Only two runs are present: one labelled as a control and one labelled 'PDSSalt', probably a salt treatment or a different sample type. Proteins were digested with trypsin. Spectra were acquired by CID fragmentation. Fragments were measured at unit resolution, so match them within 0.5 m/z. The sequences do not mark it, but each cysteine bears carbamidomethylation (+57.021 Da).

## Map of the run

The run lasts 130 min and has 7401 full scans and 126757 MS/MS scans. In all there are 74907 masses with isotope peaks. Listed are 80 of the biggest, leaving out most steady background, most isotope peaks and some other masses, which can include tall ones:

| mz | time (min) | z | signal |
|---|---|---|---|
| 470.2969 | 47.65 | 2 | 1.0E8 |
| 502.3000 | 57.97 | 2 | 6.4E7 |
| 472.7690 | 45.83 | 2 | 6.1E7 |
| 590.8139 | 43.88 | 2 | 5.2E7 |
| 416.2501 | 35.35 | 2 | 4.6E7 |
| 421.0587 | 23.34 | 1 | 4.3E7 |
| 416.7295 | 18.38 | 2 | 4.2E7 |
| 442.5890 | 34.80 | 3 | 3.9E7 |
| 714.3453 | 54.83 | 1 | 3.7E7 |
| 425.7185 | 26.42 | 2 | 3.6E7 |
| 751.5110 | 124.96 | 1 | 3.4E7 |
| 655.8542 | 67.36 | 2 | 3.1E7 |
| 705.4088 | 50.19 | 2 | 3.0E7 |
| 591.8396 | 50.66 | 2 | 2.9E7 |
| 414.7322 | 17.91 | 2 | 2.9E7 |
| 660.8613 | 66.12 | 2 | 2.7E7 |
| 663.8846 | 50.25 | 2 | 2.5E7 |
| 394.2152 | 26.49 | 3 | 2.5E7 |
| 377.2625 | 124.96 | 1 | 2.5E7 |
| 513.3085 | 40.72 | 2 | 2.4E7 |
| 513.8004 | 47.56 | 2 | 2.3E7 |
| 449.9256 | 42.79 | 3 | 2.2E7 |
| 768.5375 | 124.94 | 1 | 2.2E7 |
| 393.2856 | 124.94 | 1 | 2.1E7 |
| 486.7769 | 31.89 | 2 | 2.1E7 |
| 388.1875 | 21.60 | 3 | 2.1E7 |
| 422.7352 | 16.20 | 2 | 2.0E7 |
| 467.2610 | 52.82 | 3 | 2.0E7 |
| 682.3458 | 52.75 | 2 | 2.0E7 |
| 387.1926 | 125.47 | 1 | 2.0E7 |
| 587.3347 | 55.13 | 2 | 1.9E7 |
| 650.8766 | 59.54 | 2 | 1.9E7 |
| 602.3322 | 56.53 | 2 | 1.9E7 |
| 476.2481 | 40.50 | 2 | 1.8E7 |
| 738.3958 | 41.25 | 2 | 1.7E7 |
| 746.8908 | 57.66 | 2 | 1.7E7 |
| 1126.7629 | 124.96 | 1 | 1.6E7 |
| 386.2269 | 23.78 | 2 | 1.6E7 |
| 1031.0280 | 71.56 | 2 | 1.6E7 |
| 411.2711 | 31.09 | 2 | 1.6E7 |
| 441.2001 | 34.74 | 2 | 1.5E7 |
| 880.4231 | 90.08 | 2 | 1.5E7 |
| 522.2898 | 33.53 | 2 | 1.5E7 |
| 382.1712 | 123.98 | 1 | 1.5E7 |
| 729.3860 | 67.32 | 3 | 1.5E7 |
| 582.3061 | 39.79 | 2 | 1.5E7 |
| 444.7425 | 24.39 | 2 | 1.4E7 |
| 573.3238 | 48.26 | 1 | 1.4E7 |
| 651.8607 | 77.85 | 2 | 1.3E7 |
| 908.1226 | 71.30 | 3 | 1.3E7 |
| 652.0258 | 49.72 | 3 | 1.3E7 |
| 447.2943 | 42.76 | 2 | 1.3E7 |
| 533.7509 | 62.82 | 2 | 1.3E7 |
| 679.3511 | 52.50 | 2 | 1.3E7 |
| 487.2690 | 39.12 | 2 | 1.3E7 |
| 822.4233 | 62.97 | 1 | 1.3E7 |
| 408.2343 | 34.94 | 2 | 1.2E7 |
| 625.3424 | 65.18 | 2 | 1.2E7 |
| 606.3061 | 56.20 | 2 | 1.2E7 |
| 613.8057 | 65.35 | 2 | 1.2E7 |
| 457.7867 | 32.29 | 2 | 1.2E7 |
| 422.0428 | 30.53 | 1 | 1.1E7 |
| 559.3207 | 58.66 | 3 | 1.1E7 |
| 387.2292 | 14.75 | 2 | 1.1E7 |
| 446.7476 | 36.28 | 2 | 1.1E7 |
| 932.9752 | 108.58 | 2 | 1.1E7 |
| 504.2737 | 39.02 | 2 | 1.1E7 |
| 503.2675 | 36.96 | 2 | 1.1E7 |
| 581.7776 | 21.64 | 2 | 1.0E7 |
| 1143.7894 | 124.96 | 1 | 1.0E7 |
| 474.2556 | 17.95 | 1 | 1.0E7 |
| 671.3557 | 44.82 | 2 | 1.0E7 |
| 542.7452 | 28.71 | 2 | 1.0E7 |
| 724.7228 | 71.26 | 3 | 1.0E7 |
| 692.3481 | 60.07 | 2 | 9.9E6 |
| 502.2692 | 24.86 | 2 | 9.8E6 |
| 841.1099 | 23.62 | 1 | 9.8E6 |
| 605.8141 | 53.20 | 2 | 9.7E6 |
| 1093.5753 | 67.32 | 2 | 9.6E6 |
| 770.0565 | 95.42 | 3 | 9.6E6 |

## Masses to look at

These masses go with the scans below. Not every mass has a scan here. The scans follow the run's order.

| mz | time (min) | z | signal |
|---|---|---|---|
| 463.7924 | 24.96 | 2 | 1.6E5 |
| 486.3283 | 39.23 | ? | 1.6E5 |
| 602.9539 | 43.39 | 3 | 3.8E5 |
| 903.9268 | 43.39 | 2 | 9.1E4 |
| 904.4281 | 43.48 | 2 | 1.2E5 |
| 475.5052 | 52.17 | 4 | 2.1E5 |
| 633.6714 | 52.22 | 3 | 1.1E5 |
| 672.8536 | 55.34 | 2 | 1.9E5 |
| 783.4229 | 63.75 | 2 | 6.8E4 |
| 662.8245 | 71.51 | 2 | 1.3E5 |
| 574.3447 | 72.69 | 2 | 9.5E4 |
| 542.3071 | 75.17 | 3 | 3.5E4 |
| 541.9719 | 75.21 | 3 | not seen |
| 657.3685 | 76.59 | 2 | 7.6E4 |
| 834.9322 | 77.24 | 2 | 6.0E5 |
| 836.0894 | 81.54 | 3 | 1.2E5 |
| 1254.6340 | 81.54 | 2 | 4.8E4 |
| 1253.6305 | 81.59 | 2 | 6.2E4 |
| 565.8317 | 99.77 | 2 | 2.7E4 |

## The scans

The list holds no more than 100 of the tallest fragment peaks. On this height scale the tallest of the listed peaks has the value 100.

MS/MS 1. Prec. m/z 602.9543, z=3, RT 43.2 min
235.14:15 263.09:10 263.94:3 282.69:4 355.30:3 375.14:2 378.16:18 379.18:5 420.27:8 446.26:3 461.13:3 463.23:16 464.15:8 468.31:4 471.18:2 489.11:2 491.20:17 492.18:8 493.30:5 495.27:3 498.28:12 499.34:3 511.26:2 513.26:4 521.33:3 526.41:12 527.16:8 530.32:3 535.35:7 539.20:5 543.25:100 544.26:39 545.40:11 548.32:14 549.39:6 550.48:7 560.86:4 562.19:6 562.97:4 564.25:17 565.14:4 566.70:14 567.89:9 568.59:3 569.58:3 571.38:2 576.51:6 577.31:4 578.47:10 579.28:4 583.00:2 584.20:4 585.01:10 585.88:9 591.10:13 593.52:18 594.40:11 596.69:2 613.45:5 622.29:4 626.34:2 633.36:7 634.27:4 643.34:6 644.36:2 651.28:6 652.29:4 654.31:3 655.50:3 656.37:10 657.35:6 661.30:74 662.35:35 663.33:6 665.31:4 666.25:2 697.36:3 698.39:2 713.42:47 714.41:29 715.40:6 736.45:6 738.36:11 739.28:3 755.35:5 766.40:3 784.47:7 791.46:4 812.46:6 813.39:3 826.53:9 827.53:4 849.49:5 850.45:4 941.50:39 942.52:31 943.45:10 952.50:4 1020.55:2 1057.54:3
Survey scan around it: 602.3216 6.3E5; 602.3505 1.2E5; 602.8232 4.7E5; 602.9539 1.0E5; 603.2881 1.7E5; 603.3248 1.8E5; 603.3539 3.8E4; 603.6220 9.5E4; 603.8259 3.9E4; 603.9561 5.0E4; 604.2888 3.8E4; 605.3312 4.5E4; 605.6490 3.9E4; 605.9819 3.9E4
Identified fragments: 564.25 y4 | 651.28 y5 +S | 738.36 y6 +S | 498.28 y8(2+) +PC | 654.31 b5 | 755.35 b6 +T | 378.16 b6(2+) | 812.46 b7 +G | 565.14 y4 isotope | 739.28 y6 isotope | 813.39 b7 isotope
Interpretation: KPWEITGPCSSPEYR
ID confidence: 98%

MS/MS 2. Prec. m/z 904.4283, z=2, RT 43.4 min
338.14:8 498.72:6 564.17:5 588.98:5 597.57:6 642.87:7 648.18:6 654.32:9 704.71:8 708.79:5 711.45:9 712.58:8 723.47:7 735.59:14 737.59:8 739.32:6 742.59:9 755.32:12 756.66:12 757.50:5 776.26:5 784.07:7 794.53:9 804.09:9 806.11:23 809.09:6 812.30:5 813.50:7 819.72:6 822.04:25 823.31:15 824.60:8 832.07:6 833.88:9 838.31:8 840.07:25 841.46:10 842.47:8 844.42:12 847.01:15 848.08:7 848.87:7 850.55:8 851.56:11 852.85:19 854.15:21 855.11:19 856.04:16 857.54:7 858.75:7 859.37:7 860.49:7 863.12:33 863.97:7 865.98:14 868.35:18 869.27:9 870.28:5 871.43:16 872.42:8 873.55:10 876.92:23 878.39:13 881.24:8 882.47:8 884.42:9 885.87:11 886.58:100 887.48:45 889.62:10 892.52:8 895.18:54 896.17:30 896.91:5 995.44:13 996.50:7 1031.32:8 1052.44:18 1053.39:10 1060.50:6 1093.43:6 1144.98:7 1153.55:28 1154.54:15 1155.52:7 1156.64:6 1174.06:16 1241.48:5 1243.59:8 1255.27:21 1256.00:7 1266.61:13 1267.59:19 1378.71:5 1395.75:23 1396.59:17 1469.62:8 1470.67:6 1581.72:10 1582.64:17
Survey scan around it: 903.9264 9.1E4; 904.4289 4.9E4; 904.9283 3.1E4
Identified fragments: 338.14 y2 +YR | 564.17 y4 +PE | 995.44 y8 | 1052.44 y9 +G | 1153.55 y10 +T | 1266.61 y11 +I | 1395.75 y12 +E | 1581.72 y13 +W | 840.07 y14(2+) +P | 654.32 b5 | 755.32 b6 +T | 812.30 b7 +G | 1243.59 b11 | 1469.62 b13 +PE | 735.59 b13(2+) | 1378.71 y12-NH3 | 737.59 b6-H2O | 794.53 b7-H2O | 892.52 b8-NH3 | 895.18 prec-H2O(2+) | 996.50 y8 isotope | 1053.39 y9 isotope | 1154.54 y10 isotope | 1396.59 y12 isotope | 1470.67 b13 isotope
Interpretation: KPWEITGPCSSPEYR at M+1
ID confidence: 99%

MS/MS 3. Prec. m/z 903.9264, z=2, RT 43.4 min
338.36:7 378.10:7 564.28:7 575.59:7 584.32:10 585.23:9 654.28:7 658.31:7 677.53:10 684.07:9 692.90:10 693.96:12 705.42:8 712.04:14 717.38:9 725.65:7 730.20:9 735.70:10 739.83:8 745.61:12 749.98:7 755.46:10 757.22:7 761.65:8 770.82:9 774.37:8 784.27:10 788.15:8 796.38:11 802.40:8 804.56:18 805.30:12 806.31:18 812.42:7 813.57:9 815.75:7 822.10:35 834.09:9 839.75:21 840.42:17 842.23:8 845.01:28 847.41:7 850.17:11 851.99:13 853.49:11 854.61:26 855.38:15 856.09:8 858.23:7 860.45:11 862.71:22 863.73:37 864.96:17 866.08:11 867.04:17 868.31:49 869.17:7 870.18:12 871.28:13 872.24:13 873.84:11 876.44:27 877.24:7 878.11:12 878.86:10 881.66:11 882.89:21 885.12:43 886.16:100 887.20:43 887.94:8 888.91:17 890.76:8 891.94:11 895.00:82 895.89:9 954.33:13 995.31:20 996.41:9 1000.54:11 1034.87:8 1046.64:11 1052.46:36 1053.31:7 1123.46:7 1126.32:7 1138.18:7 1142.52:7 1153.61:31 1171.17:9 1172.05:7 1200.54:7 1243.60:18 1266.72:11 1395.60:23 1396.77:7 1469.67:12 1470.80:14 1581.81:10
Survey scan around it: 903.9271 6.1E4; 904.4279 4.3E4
The same neutral mass as scan 1, at another charge and at about the same time. The peaks in common include that scan's b5, b6, b7 and y4.
Identified fragments: 338.36 y2 +YR | 564.28 y4 +PE | 995.31 y8 | 1052.46 y9 +G | 1153.61 y10 +T | 1266.72 y11 +I | 1395.60 y12 +E | 1581.81 y13 +W | 654.28 b5 | 755.46 b6 +T | 812.42 b7 +G | 1243.60 b11 | 1469.67 b13 +PE | 895.00 prec-H2O(2+) | 996.41 y8 isotope | 1053.31 y9 isotope | 1396.77 y12 isotope
Interpretation: KPWEITGPCSSPEYR
ID confidence: 99%

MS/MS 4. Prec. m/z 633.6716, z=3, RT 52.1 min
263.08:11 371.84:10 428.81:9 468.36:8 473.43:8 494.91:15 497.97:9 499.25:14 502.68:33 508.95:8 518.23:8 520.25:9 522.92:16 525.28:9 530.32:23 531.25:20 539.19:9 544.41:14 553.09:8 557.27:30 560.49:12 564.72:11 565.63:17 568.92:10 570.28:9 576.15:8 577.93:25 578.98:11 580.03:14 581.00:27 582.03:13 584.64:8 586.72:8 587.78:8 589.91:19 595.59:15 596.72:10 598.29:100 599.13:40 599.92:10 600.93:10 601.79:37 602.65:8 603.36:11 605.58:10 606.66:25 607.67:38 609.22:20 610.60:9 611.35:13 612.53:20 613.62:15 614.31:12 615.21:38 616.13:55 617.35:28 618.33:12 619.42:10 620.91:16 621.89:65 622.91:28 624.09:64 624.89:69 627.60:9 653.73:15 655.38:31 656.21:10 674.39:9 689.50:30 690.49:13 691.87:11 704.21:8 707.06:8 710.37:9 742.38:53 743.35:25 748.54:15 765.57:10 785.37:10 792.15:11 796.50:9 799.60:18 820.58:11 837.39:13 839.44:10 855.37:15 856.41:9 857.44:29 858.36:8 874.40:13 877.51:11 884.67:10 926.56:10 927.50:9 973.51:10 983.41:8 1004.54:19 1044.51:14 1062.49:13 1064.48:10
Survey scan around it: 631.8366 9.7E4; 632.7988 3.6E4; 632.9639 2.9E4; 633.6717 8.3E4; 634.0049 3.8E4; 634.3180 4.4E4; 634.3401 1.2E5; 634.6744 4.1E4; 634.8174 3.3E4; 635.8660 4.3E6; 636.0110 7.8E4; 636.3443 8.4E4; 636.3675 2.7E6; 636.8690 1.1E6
Identified fragments: 598.29 y6 | 655.38 y7 +G | 742.38 y8 +S | 855.37 y9 +L | 926.56 y10 +A | 799.60 y16(2+) | 884.67 y18(2+) +GL | 518.23 b5 | 874.40 b8 +KDI | 973.51 b9 +V | 1044.51 b10 +A | 522.92 b10(2+) | 748.54 b15(2+) | 792.15 b16(2+) +S | 599.13 y6 isotope | 656.21 y7 isotope | 856.41 y9 isotope
Interpretation: MGLTDKDIVALSGGHSLGK
ID confidence: 99%

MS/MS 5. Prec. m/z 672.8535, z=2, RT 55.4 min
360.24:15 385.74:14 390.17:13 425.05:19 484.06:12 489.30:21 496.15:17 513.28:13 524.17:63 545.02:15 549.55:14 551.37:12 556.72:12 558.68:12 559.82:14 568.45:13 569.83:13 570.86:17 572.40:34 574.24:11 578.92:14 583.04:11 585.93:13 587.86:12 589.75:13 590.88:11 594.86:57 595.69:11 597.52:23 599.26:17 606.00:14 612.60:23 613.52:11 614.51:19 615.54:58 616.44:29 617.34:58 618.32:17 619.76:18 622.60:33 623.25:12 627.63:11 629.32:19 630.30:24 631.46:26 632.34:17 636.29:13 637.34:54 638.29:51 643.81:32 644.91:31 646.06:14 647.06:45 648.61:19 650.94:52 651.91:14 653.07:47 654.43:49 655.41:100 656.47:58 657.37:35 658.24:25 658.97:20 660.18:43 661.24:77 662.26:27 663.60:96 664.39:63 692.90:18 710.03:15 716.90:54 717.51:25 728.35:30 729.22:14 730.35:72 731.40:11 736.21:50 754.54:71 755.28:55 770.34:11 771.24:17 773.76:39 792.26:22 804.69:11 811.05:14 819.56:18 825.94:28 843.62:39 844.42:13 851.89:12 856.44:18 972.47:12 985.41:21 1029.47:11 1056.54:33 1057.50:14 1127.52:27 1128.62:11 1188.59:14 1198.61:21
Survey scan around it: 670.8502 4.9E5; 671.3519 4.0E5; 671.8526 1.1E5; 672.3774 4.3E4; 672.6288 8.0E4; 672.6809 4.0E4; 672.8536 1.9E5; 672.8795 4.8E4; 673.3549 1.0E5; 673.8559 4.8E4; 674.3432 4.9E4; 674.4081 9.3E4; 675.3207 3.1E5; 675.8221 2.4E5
Identified fragments: 360.24 y4 | 489.30 y5 +E | 617.34 y6 +Q | 730.35 y7 +I | 843.62 y8 +L | 972.47 y9 +E | 1188.59 y11 +TD | 594.86 y11(2+) | 615.54 b6 | 728.35 b7 +I | 856.44 b8 +Q | 985.41 b9 +E | 1056.54 b10 +A | 1127.52 b11 +A | 1198.61 b12 +A | 663.60 prec-H2O(2+) | 616.44 b6 isotope | 618.32 y6 isotope | 729.22 b7 isotope | 731.40 y7 isotope | 1057.50 b10 isotope | 1128.62 b11 isotope
Interpretation: GVTDELIQEAAAK
ID confidence: 99%

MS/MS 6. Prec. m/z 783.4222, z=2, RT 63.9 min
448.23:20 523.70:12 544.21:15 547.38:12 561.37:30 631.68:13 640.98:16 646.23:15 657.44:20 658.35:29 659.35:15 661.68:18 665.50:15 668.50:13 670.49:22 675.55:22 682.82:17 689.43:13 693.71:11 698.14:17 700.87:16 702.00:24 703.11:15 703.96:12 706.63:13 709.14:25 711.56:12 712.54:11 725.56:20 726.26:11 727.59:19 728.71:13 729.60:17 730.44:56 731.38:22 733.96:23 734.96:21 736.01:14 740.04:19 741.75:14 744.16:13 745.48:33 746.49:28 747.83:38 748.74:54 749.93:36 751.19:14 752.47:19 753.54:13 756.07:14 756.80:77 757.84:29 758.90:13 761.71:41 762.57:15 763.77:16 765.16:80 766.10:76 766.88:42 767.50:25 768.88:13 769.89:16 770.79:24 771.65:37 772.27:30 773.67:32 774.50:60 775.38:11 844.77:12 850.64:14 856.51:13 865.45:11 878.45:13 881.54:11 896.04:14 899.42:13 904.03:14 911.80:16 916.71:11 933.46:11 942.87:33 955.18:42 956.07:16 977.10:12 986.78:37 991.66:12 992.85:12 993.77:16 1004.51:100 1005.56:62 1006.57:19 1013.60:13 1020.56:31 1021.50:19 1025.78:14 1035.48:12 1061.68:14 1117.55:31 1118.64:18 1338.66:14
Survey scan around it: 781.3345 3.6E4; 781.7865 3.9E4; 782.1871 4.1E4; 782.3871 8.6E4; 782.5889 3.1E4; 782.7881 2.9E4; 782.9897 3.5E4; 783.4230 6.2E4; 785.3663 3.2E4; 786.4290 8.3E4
Identified fragments: 1004.51 y8 | 1117.55 y9 +L | 448.23 b4 | 561.37 b5 +L | 658.35 b6 +P | 899.42 b8 +QL | 544.21 b5-NH3 | 881.54 b8-H2O | 773.67 prec-H2O(2+) | 659.35 b6 isotope | 1005.56 y8 isotope | 1118.64 y9 isotope
Interpretation: NLGYLPQLEYVQK at M+1
ID confidence: 95%

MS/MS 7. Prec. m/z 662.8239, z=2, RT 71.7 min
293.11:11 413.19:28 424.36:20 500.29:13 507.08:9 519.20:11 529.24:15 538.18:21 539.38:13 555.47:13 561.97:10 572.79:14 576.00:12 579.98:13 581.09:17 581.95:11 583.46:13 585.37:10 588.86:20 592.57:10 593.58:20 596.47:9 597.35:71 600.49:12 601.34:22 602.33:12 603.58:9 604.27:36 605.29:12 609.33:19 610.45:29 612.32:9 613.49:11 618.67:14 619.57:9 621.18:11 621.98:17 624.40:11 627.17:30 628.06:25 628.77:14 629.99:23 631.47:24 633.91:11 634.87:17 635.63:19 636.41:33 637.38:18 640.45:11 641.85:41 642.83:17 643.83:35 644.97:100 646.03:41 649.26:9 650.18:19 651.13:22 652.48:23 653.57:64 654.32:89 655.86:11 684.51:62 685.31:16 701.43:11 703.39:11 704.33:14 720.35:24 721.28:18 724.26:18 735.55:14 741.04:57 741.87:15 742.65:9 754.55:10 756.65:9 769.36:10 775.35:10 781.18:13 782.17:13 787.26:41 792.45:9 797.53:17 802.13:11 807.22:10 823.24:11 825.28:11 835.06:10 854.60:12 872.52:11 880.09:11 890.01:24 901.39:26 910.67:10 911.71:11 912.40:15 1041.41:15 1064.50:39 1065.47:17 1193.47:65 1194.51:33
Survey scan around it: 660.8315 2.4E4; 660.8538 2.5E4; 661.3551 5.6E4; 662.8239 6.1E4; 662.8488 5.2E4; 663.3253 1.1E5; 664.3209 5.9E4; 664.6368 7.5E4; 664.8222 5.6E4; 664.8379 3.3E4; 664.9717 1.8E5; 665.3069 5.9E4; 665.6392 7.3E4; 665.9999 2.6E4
Identified fragments: 538.18 y4 | 724.26 y5 +W | 825.28 y6 +T | 912.40 y7 +S | 1041.41 y8 +E | 413.19 b4 | 500.29 b5 +S | 601.34 b6 +T | 787.26 b7 +W | 901.39 b8 +N | 1064.50 b9 +Y | 1193.47 b10 +E | 769.36 b7-H2O | 653.57 prec-H2O(2+) | 1065.47 b9 isotope | 1194.51 b10 isotope
Interpretation: LVAESTWNYEI
ID confidence: 99%

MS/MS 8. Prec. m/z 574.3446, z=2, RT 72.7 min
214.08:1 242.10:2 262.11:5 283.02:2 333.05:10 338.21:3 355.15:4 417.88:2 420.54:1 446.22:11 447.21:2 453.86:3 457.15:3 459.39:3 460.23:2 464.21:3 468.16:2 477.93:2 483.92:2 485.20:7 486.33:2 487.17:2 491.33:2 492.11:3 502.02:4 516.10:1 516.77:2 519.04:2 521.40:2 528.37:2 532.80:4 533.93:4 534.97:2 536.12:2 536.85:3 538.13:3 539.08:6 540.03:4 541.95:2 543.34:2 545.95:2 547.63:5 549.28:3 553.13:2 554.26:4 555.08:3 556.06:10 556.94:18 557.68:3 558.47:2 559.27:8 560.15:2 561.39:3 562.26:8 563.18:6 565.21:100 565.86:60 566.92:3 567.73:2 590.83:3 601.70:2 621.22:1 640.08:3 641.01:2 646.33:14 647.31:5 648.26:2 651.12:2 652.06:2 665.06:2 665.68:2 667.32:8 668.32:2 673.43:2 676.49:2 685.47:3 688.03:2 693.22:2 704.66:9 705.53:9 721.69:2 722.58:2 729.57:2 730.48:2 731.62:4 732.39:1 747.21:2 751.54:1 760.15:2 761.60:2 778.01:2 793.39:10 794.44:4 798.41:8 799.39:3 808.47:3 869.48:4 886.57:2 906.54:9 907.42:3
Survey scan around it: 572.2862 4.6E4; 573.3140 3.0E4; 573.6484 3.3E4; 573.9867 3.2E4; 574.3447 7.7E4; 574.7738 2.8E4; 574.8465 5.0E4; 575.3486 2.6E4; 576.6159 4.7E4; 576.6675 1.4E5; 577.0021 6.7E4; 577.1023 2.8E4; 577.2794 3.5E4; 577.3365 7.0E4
Identified fragments: 262.11 y2 +SR | 333.05 y3 +A | 446.22 y4 +L | 559.27 y5 +L | 646.33 y6 +S | 793.39 y7 +F | 906.54 y8 +L | 242.10 b2 +QL | 355.15 b3 +L | 338.21 b3-NH3 | 485.20 b4-NH3 | 798.41 b7-NH3 | 869.48 b8-NH3 | 565.21 prec-H2O(2+) | 447.21 y4 isotope | 486.33 b4-NH3 isotope | 560.15 y5 isotope | 647.31 y6 isotope | 794.44 y7 isotope | 799.39 b7-NH3 isotope | 907.42 y8 isotope
Interpretation: QLLFSLLASR
ID confidence: 99%

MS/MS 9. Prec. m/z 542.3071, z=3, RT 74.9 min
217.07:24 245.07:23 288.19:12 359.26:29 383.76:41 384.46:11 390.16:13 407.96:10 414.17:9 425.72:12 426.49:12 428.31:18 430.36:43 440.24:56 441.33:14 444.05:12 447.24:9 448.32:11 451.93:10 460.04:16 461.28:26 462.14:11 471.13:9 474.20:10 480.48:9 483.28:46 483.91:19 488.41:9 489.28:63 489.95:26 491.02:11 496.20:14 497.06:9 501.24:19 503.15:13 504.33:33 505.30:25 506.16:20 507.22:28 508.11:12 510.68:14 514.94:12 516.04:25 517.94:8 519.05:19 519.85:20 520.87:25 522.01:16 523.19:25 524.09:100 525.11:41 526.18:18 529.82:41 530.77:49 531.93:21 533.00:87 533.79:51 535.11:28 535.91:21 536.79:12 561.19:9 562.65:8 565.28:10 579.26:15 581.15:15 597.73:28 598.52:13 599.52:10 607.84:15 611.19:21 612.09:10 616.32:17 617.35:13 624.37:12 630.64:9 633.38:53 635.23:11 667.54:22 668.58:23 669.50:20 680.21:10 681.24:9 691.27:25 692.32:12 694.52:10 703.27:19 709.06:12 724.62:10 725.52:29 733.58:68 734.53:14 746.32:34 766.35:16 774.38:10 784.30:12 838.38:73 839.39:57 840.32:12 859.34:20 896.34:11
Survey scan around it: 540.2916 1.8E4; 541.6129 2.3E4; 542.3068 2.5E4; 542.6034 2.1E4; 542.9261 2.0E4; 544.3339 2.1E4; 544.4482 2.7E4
Identified fragments: 288.19 y2 +LR | 359.26 y3 +A | 430.36 y4 +A | 501.24 y5 +A | 616.32 y6 +D | 703.27 y7 +S | 774.38 y8 +A | 733.58 y15(2+) | 579.26 b6 | 425.72 b9(2+) +SLA | 461.28 b10(2+) +A | 633.38 b14(2+) | 725.52 b16(2+) +AL | 483.28 y5-H2O
Interpretation: SAPPLLSLAASDAAALR at M+1
ID confidence: 90%

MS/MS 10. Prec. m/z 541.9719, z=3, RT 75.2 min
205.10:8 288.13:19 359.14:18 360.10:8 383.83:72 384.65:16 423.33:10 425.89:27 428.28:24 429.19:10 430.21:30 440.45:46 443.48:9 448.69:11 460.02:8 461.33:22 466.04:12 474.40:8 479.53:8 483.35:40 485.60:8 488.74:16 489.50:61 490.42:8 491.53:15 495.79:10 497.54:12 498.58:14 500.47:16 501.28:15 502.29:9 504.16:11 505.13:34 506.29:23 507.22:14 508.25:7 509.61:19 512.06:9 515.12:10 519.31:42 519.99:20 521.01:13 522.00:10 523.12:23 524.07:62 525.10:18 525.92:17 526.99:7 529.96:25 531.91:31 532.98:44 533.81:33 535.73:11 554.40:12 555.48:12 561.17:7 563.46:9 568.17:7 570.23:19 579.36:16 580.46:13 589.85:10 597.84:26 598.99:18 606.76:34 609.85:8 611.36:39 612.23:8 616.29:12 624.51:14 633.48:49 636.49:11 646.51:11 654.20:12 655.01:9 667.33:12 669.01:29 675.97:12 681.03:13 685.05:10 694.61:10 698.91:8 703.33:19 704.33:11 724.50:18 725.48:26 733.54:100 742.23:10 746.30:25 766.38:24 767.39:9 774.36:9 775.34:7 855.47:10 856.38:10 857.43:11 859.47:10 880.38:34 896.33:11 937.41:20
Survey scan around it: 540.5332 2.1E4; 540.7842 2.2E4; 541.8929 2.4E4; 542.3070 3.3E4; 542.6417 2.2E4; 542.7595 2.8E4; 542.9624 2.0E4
Identified fragments: 288.13 y2 +LR | 359.14 y3 +A | 430.21 y4 +A | 616.29 y6 +DA | 703.33 y7 +S | 774.36 y8 +A | 423.33 y9(2+) +A | 636.49 y13(2+) | 685.05 y14(2+) +P | 733.54 y15(2+) +P | 579.36 b6 | 425.89 b9(2+) +SLA | 461.33 b10(2+) +A | 505.13 b11(2+) +S | 597.84 b13(2+) +DA | 633.48 b14(2+) +A | 669.01 b15(2+) +A | 725.48 b16(2+) +L | 483.35 y5-H2O | 704.33 y7 isotope
Interpretation: SAPPLLSLAASDAAALR
ID confidence: 99%

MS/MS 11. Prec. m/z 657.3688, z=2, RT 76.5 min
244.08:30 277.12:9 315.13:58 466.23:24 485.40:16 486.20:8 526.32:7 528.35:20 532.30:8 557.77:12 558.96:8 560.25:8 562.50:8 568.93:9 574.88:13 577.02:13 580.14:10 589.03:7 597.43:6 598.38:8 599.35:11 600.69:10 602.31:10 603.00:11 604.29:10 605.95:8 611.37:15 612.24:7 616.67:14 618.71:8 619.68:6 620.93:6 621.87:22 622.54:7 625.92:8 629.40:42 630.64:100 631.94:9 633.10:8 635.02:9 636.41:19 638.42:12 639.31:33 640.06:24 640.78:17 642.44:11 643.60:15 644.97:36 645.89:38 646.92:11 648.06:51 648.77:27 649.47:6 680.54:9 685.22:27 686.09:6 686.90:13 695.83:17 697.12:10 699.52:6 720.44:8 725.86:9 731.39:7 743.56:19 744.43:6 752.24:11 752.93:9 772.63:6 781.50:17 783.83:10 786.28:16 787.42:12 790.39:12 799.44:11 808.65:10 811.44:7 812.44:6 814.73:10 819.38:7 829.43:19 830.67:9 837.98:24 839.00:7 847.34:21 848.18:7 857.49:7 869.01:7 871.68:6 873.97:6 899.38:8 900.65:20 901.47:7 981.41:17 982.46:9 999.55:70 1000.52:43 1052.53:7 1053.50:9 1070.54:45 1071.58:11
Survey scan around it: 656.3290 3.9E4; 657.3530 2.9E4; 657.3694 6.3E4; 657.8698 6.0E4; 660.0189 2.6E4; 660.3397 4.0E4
Identified fragments: 244.08 y2 +PQ | 315.13 y3 +A | 598.38 y6 +LGI | 685.22 y7 +S | 786.28 y8 +T | 899.38 y9 +L | 1000.52 y10 +T | 528.35 b5 | 629.40 b6 +T | 829.43 b8 +SL | 999.55 b10 +GI | 1070.54 b11 +A | 611.37 b6-H2O | 811.44 b8-H2O | 1052.53 b11-H2O | 648.06 prec-H2O(2+) | 612.24 b6-H2O isotope | 686.09 y7 isotope | 1071.58 b11 isotope
Interpretation: EALTLTSLGIAPQ
ID confidence: 99%

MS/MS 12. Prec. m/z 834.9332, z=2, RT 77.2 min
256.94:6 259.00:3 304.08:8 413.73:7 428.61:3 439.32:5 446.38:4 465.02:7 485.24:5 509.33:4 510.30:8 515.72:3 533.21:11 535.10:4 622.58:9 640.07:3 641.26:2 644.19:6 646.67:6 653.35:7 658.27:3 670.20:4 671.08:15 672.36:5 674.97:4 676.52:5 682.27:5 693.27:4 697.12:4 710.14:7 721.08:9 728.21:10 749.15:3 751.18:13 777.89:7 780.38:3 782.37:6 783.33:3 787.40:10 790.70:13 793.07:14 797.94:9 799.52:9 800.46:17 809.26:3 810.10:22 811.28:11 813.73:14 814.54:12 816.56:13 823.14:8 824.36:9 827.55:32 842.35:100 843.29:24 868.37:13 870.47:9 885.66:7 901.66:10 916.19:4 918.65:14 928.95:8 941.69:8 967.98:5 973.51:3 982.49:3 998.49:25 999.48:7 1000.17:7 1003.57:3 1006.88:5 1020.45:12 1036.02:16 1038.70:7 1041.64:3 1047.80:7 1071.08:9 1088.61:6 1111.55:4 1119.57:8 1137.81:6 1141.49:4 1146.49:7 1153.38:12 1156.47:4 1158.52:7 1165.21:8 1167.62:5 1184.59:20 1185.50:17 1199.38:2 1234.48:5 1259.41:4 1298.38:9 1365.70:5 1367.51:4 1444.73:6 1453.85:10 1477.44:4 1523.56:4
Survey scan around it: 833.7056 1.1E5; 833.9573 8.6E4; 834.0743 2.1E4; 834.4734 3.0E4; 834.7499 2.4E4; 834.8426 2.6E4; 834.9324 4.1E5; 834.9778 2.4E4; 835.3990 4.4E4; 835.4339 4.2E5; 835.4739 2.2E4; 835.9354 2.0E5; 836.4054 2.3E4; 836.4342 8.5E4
Identified fragments: 304.08 y2 +ER | 533.21 y5 +GGD | 842.35 y8 +PLV | 941.69 y9 +V | 998.49 y10 +G | 1184.59 y11 +W | 259.00 b2 +EE | 485.24 b4 +LI | 671.08 b5 +W | 728.21 b6 +G | 827.55 b7 +V | 1365.70 b13 | 824.36 y8-H2O | 1167.62 y11-NH3 | 653.35 b5-H2O | 809.26 b7-H2O | 843.29 y8 isotope | 999.48 y10 isotope | 1185.50 y11 isotope
Interpretation: EELIWGVPLVGGDER
ID confidence: 99%

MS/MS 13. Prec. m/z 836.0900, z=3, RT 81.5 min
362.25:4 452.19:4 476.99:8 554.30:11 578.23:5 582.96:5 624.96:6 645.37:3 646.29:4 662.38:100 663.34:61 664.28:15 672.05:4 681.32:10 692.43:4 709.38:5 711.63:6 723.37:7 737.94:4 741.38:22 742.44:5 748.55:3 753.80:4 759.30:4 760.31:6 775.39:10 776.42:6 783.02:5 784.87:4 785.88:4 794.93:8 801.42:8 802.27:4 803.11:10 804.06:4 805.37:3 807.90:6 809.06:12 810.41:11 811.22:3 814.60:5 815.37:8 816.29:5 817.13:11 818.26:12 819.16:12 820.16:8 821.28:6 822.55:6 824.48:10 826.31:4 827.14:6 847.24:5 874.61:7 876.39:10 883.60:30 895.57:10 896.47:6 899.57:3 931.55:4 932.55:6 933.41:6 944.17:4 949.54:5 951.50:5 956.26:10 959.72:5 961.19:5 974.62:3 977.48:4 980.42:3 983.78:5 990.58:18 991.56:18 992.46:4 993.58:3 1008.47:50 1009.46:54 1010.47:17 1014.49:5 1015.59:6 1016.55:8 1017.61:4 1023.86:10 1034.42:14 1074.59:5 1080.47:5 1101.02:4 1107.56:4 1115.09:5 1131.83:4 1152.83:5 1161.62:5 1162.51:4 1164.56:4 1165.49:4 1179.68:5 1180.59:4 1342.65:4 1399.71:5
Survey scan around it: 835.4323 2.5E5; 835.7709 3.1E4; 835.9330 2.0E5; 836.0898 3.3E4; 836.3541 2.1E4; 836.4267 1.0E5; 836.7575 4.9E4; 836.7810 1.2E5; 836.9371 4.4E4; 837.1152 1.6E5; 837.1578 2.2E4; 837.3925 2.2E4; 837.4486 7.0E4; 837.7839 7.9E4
Identified fragments: 578.23 y5 | 709.38 y6 +M | 810.41 y7 +T | 1107.56 y10 +PEA | 1164.56 y11 +G | 883.60 y16(2+) | 741.38 b8 | 951.50 b10 +PI | 1179.68 b12 +EV | 1342.65 b13 +Y | 1399.71 b14 +G | 956.26 b19-H2O(2+) | 554.30 y10(2+) or b6-NH3 | 742.44 b8 isotope | 811.22 y7 isotope | 1165.49 y11 isotope
Interpretation: ALGSELGLPIEVYGPEATMTGICK
ID confidence: 99%

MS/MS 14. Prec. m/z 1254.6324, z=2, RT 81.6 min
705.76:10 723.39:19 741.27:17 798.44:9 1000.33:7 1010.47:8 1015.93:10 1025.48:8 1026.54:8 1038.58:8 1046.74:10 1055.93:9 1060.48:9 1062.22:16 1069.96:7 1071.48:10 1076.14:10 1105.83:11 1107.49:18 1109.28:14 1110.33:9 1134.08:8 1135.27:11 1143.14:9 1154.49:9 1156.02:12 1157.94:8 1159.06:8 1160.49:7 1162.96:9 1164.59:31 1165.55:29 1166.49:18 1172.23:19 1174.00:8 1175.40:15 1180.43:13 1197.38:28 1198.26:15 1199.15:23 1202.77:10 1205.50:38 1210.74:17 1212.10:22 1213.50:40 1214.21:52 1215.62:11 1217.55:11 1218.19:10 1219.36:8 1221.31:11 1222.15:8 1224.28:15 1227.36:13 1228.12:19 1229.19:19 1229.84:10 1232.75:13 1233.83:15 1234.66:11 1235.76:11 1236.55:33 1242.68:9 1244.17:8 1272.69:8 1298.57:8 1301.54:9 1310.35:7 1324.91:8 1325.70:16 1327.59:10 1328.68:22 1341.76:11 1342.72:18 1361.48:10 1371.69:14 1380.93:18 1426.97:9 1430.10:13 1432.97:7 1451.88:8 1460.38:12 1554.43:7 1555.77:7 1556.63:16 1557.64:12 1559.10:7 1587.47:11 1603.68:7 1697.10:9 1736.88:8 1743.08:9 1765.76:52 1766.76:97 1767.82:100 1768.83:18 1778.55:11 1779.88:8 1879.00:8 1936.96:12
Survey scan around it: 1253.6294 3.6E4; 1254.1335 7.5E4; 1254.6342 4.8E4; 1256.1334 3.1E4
Identified fragments: 1010.47 y9 | 1107.49 y10 +P | 1164.59 y11 +G | 1327.59 y12 +Y | 1555.77 y14 +EV | 1765.76 y16 +PI | 1879.00 y17 +L | 1218.19 y23(2+) | 741.27 b8 | 1342.72 b13 | 723.39 b8-H2O | 1779.88 b18-H2O
Interpretation: ALGSELGLPIEVYGPEATMTGICK at M+2
ID confidence: 90%

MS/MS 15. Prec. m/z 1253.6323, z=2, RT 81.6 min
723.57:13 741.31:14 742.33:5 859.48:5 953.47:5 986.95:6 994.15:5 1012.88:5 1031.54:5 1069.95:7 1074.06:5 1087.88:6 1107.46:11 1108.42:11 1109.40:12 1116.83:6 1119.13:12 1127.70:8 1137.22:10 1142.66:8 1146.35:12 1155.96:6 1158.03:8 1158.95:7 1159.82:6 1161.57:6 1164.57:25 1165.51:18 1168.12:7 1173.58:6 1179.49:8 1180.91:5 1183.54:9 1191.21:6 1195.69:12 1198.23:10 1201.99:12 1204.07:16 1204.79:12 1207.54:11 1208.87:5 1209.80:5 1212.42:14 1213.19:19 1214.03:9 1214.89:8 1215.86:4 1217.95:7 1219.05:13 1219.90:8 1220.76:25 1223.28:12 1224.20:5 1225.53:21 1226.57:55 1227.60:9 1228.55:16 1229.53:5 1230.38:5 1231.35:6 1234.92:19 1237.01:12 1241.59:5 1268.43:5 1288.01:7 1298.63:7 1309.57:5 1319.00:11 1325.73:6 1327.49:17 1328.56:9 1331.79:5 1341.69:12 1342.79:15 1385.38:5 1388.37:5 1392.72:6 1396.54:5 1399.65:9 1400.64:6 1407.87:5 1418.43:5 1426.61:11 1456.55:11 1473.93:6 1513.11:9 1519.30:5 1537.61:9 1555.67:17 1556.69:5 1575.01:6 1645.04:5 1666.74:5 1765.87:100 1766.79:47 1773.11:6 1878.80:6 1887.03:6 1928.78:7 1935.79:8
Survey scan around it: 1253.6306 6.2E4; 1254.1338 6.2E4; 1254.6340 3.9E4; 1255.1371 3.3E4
The same neutral mass as scan 13, at another charge and at about the same time. The peaks in common include that scan's b8, b13, b14, y10 and y11.
Identified fragments: 1107.46 y10 | 1164.57 y11 +G | 1327.49 y12 +Y | 1426.61 y13 +V | 1555.67 y14 +E | 1765.87 y16 +PI | 1878.80 y17 +L | 741.31 b8 | 1342.79 b13 | 1399.65 b14 +G | 1309.57 y12-H2O | 1537.61 y14-H2O | 723.57 b8-H2O | 742.33 b8 isotope | 1165.51 y11 isotope | 1328.56 y12 isotope | 1400.64 b14 isotope | 1556.69 y14 isotope | 1766.79 y16 isotope
Interpretation: ALGSELGLPIEVYGPEATMTGICK
ID confidence: 90%

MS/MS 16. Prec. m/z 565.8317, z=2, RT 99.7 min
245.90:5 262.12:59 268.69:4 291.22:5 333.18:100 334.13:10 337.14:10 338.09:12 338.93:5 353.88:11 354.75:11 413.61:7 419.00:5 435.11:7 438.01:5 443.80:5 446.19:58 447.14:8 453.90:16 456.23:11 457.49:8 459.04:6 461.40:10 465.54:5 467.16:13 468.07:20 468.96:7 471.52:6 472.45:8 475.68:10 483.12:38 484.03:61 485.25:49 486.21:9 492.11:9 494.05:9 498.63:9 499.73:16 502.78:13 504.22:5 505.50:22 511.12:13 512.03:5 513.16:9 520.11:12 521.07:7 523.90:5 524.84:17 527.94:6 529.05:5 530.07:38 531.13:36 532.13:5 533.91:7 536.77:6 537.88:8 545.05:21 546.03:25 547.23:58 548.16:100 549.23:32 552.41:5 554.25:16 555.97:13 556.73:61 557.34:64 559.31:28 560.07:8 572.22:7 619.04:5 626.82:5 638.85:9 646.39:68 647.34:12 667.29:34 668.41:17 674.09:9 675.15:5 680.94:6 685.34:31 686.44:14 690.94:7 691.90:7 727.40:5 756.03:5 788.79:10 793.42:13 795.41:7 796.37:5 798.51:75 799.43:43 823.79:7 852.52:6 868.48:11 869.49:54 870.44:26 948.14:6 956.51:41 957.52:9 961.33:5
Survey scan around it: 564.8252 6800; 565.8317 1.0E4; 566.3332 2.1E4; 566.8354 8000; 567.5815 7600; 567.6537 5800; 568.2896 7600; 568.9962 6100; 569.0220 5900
Relative to scan 8, the neutral mass is about 17.03 Da lighter. Recurring here: that scan's y2, y3, y4, y5, y6 and y7. Moved by the same mass: scan 8's b3 to 338.09.
Identified fragments: 262.12 y2 +SR | 333.18 y3 +A | 446.19 y4 +L | 559.31 y5 +L | 646.39 y6 +S | 793.42 y7 +F | 453.90 y8(2+) +L | 338.09 b3 +(pyro)-QLL | 572.22 b5 +FS | 685.34 b6 +L | 798.51 b7 +L | 869.49 b8 +A | 956.51 b9 +S | 467.16 b4-H2O | 554.25 b5-H2O | 852.52 b8-NH3 | 556.73 prec-H2O(2+) | 447.14 y4 isotope | 647.34 y6 isotope | 686.44 b6 isotope | 799.43 b7 isotope | 870.44 b8 isotope | 957.52 b9 isotope
Interpretation: (pyro)-QLLFSLLASR
ID confidence: 99%

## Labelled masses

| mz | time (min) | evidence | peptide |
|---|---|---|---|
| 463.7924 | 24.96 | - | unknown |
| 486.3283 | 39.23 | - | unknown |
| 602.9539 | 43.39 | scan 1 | KPWEITGPCSSPEYR |
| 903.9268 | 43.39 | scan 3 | KPWEITGPCSSPEYR |
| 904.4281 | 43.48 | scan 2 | KPWEITGPCSSPEYR at M+1 |
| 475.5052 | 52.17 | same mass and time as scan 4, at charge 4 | MGLTDKDIVALSGGHSLGK |
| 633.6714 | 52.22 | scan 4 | MGLTDKDIVALSGGHSLGK |
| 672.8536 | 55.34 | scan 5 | GVTDELIQEAAAK |
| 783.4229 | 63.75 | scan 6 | NLGYLPQLEYVQK at M+1 |
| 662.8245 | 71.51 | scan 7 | LVAESTWNYEI |
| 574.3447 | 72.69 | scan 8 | QLLFSLLASR |
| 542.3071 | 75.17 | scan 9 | SAPPLLSLAASDAAALR at M+1 |
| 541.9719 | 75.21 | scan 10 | SAPPLLSLAASDAAALR |
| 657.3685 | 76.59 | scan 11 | EALTLTSLGIAPQ |
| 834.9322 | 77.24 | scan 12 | EELIWGVPLVGGDER |
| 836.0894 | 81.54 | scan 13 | ALGSELGLPIEVYGPEATMTGICK |
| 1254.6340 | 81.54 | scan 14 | ALGSELGLPIEVYGPEATMTGICK at M+2 |
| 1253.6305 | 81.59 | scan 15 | ALGSELGLPIEVYGPEATMTGICK |
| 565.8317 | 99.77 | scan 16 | (pyro)-QLLFSLLASR |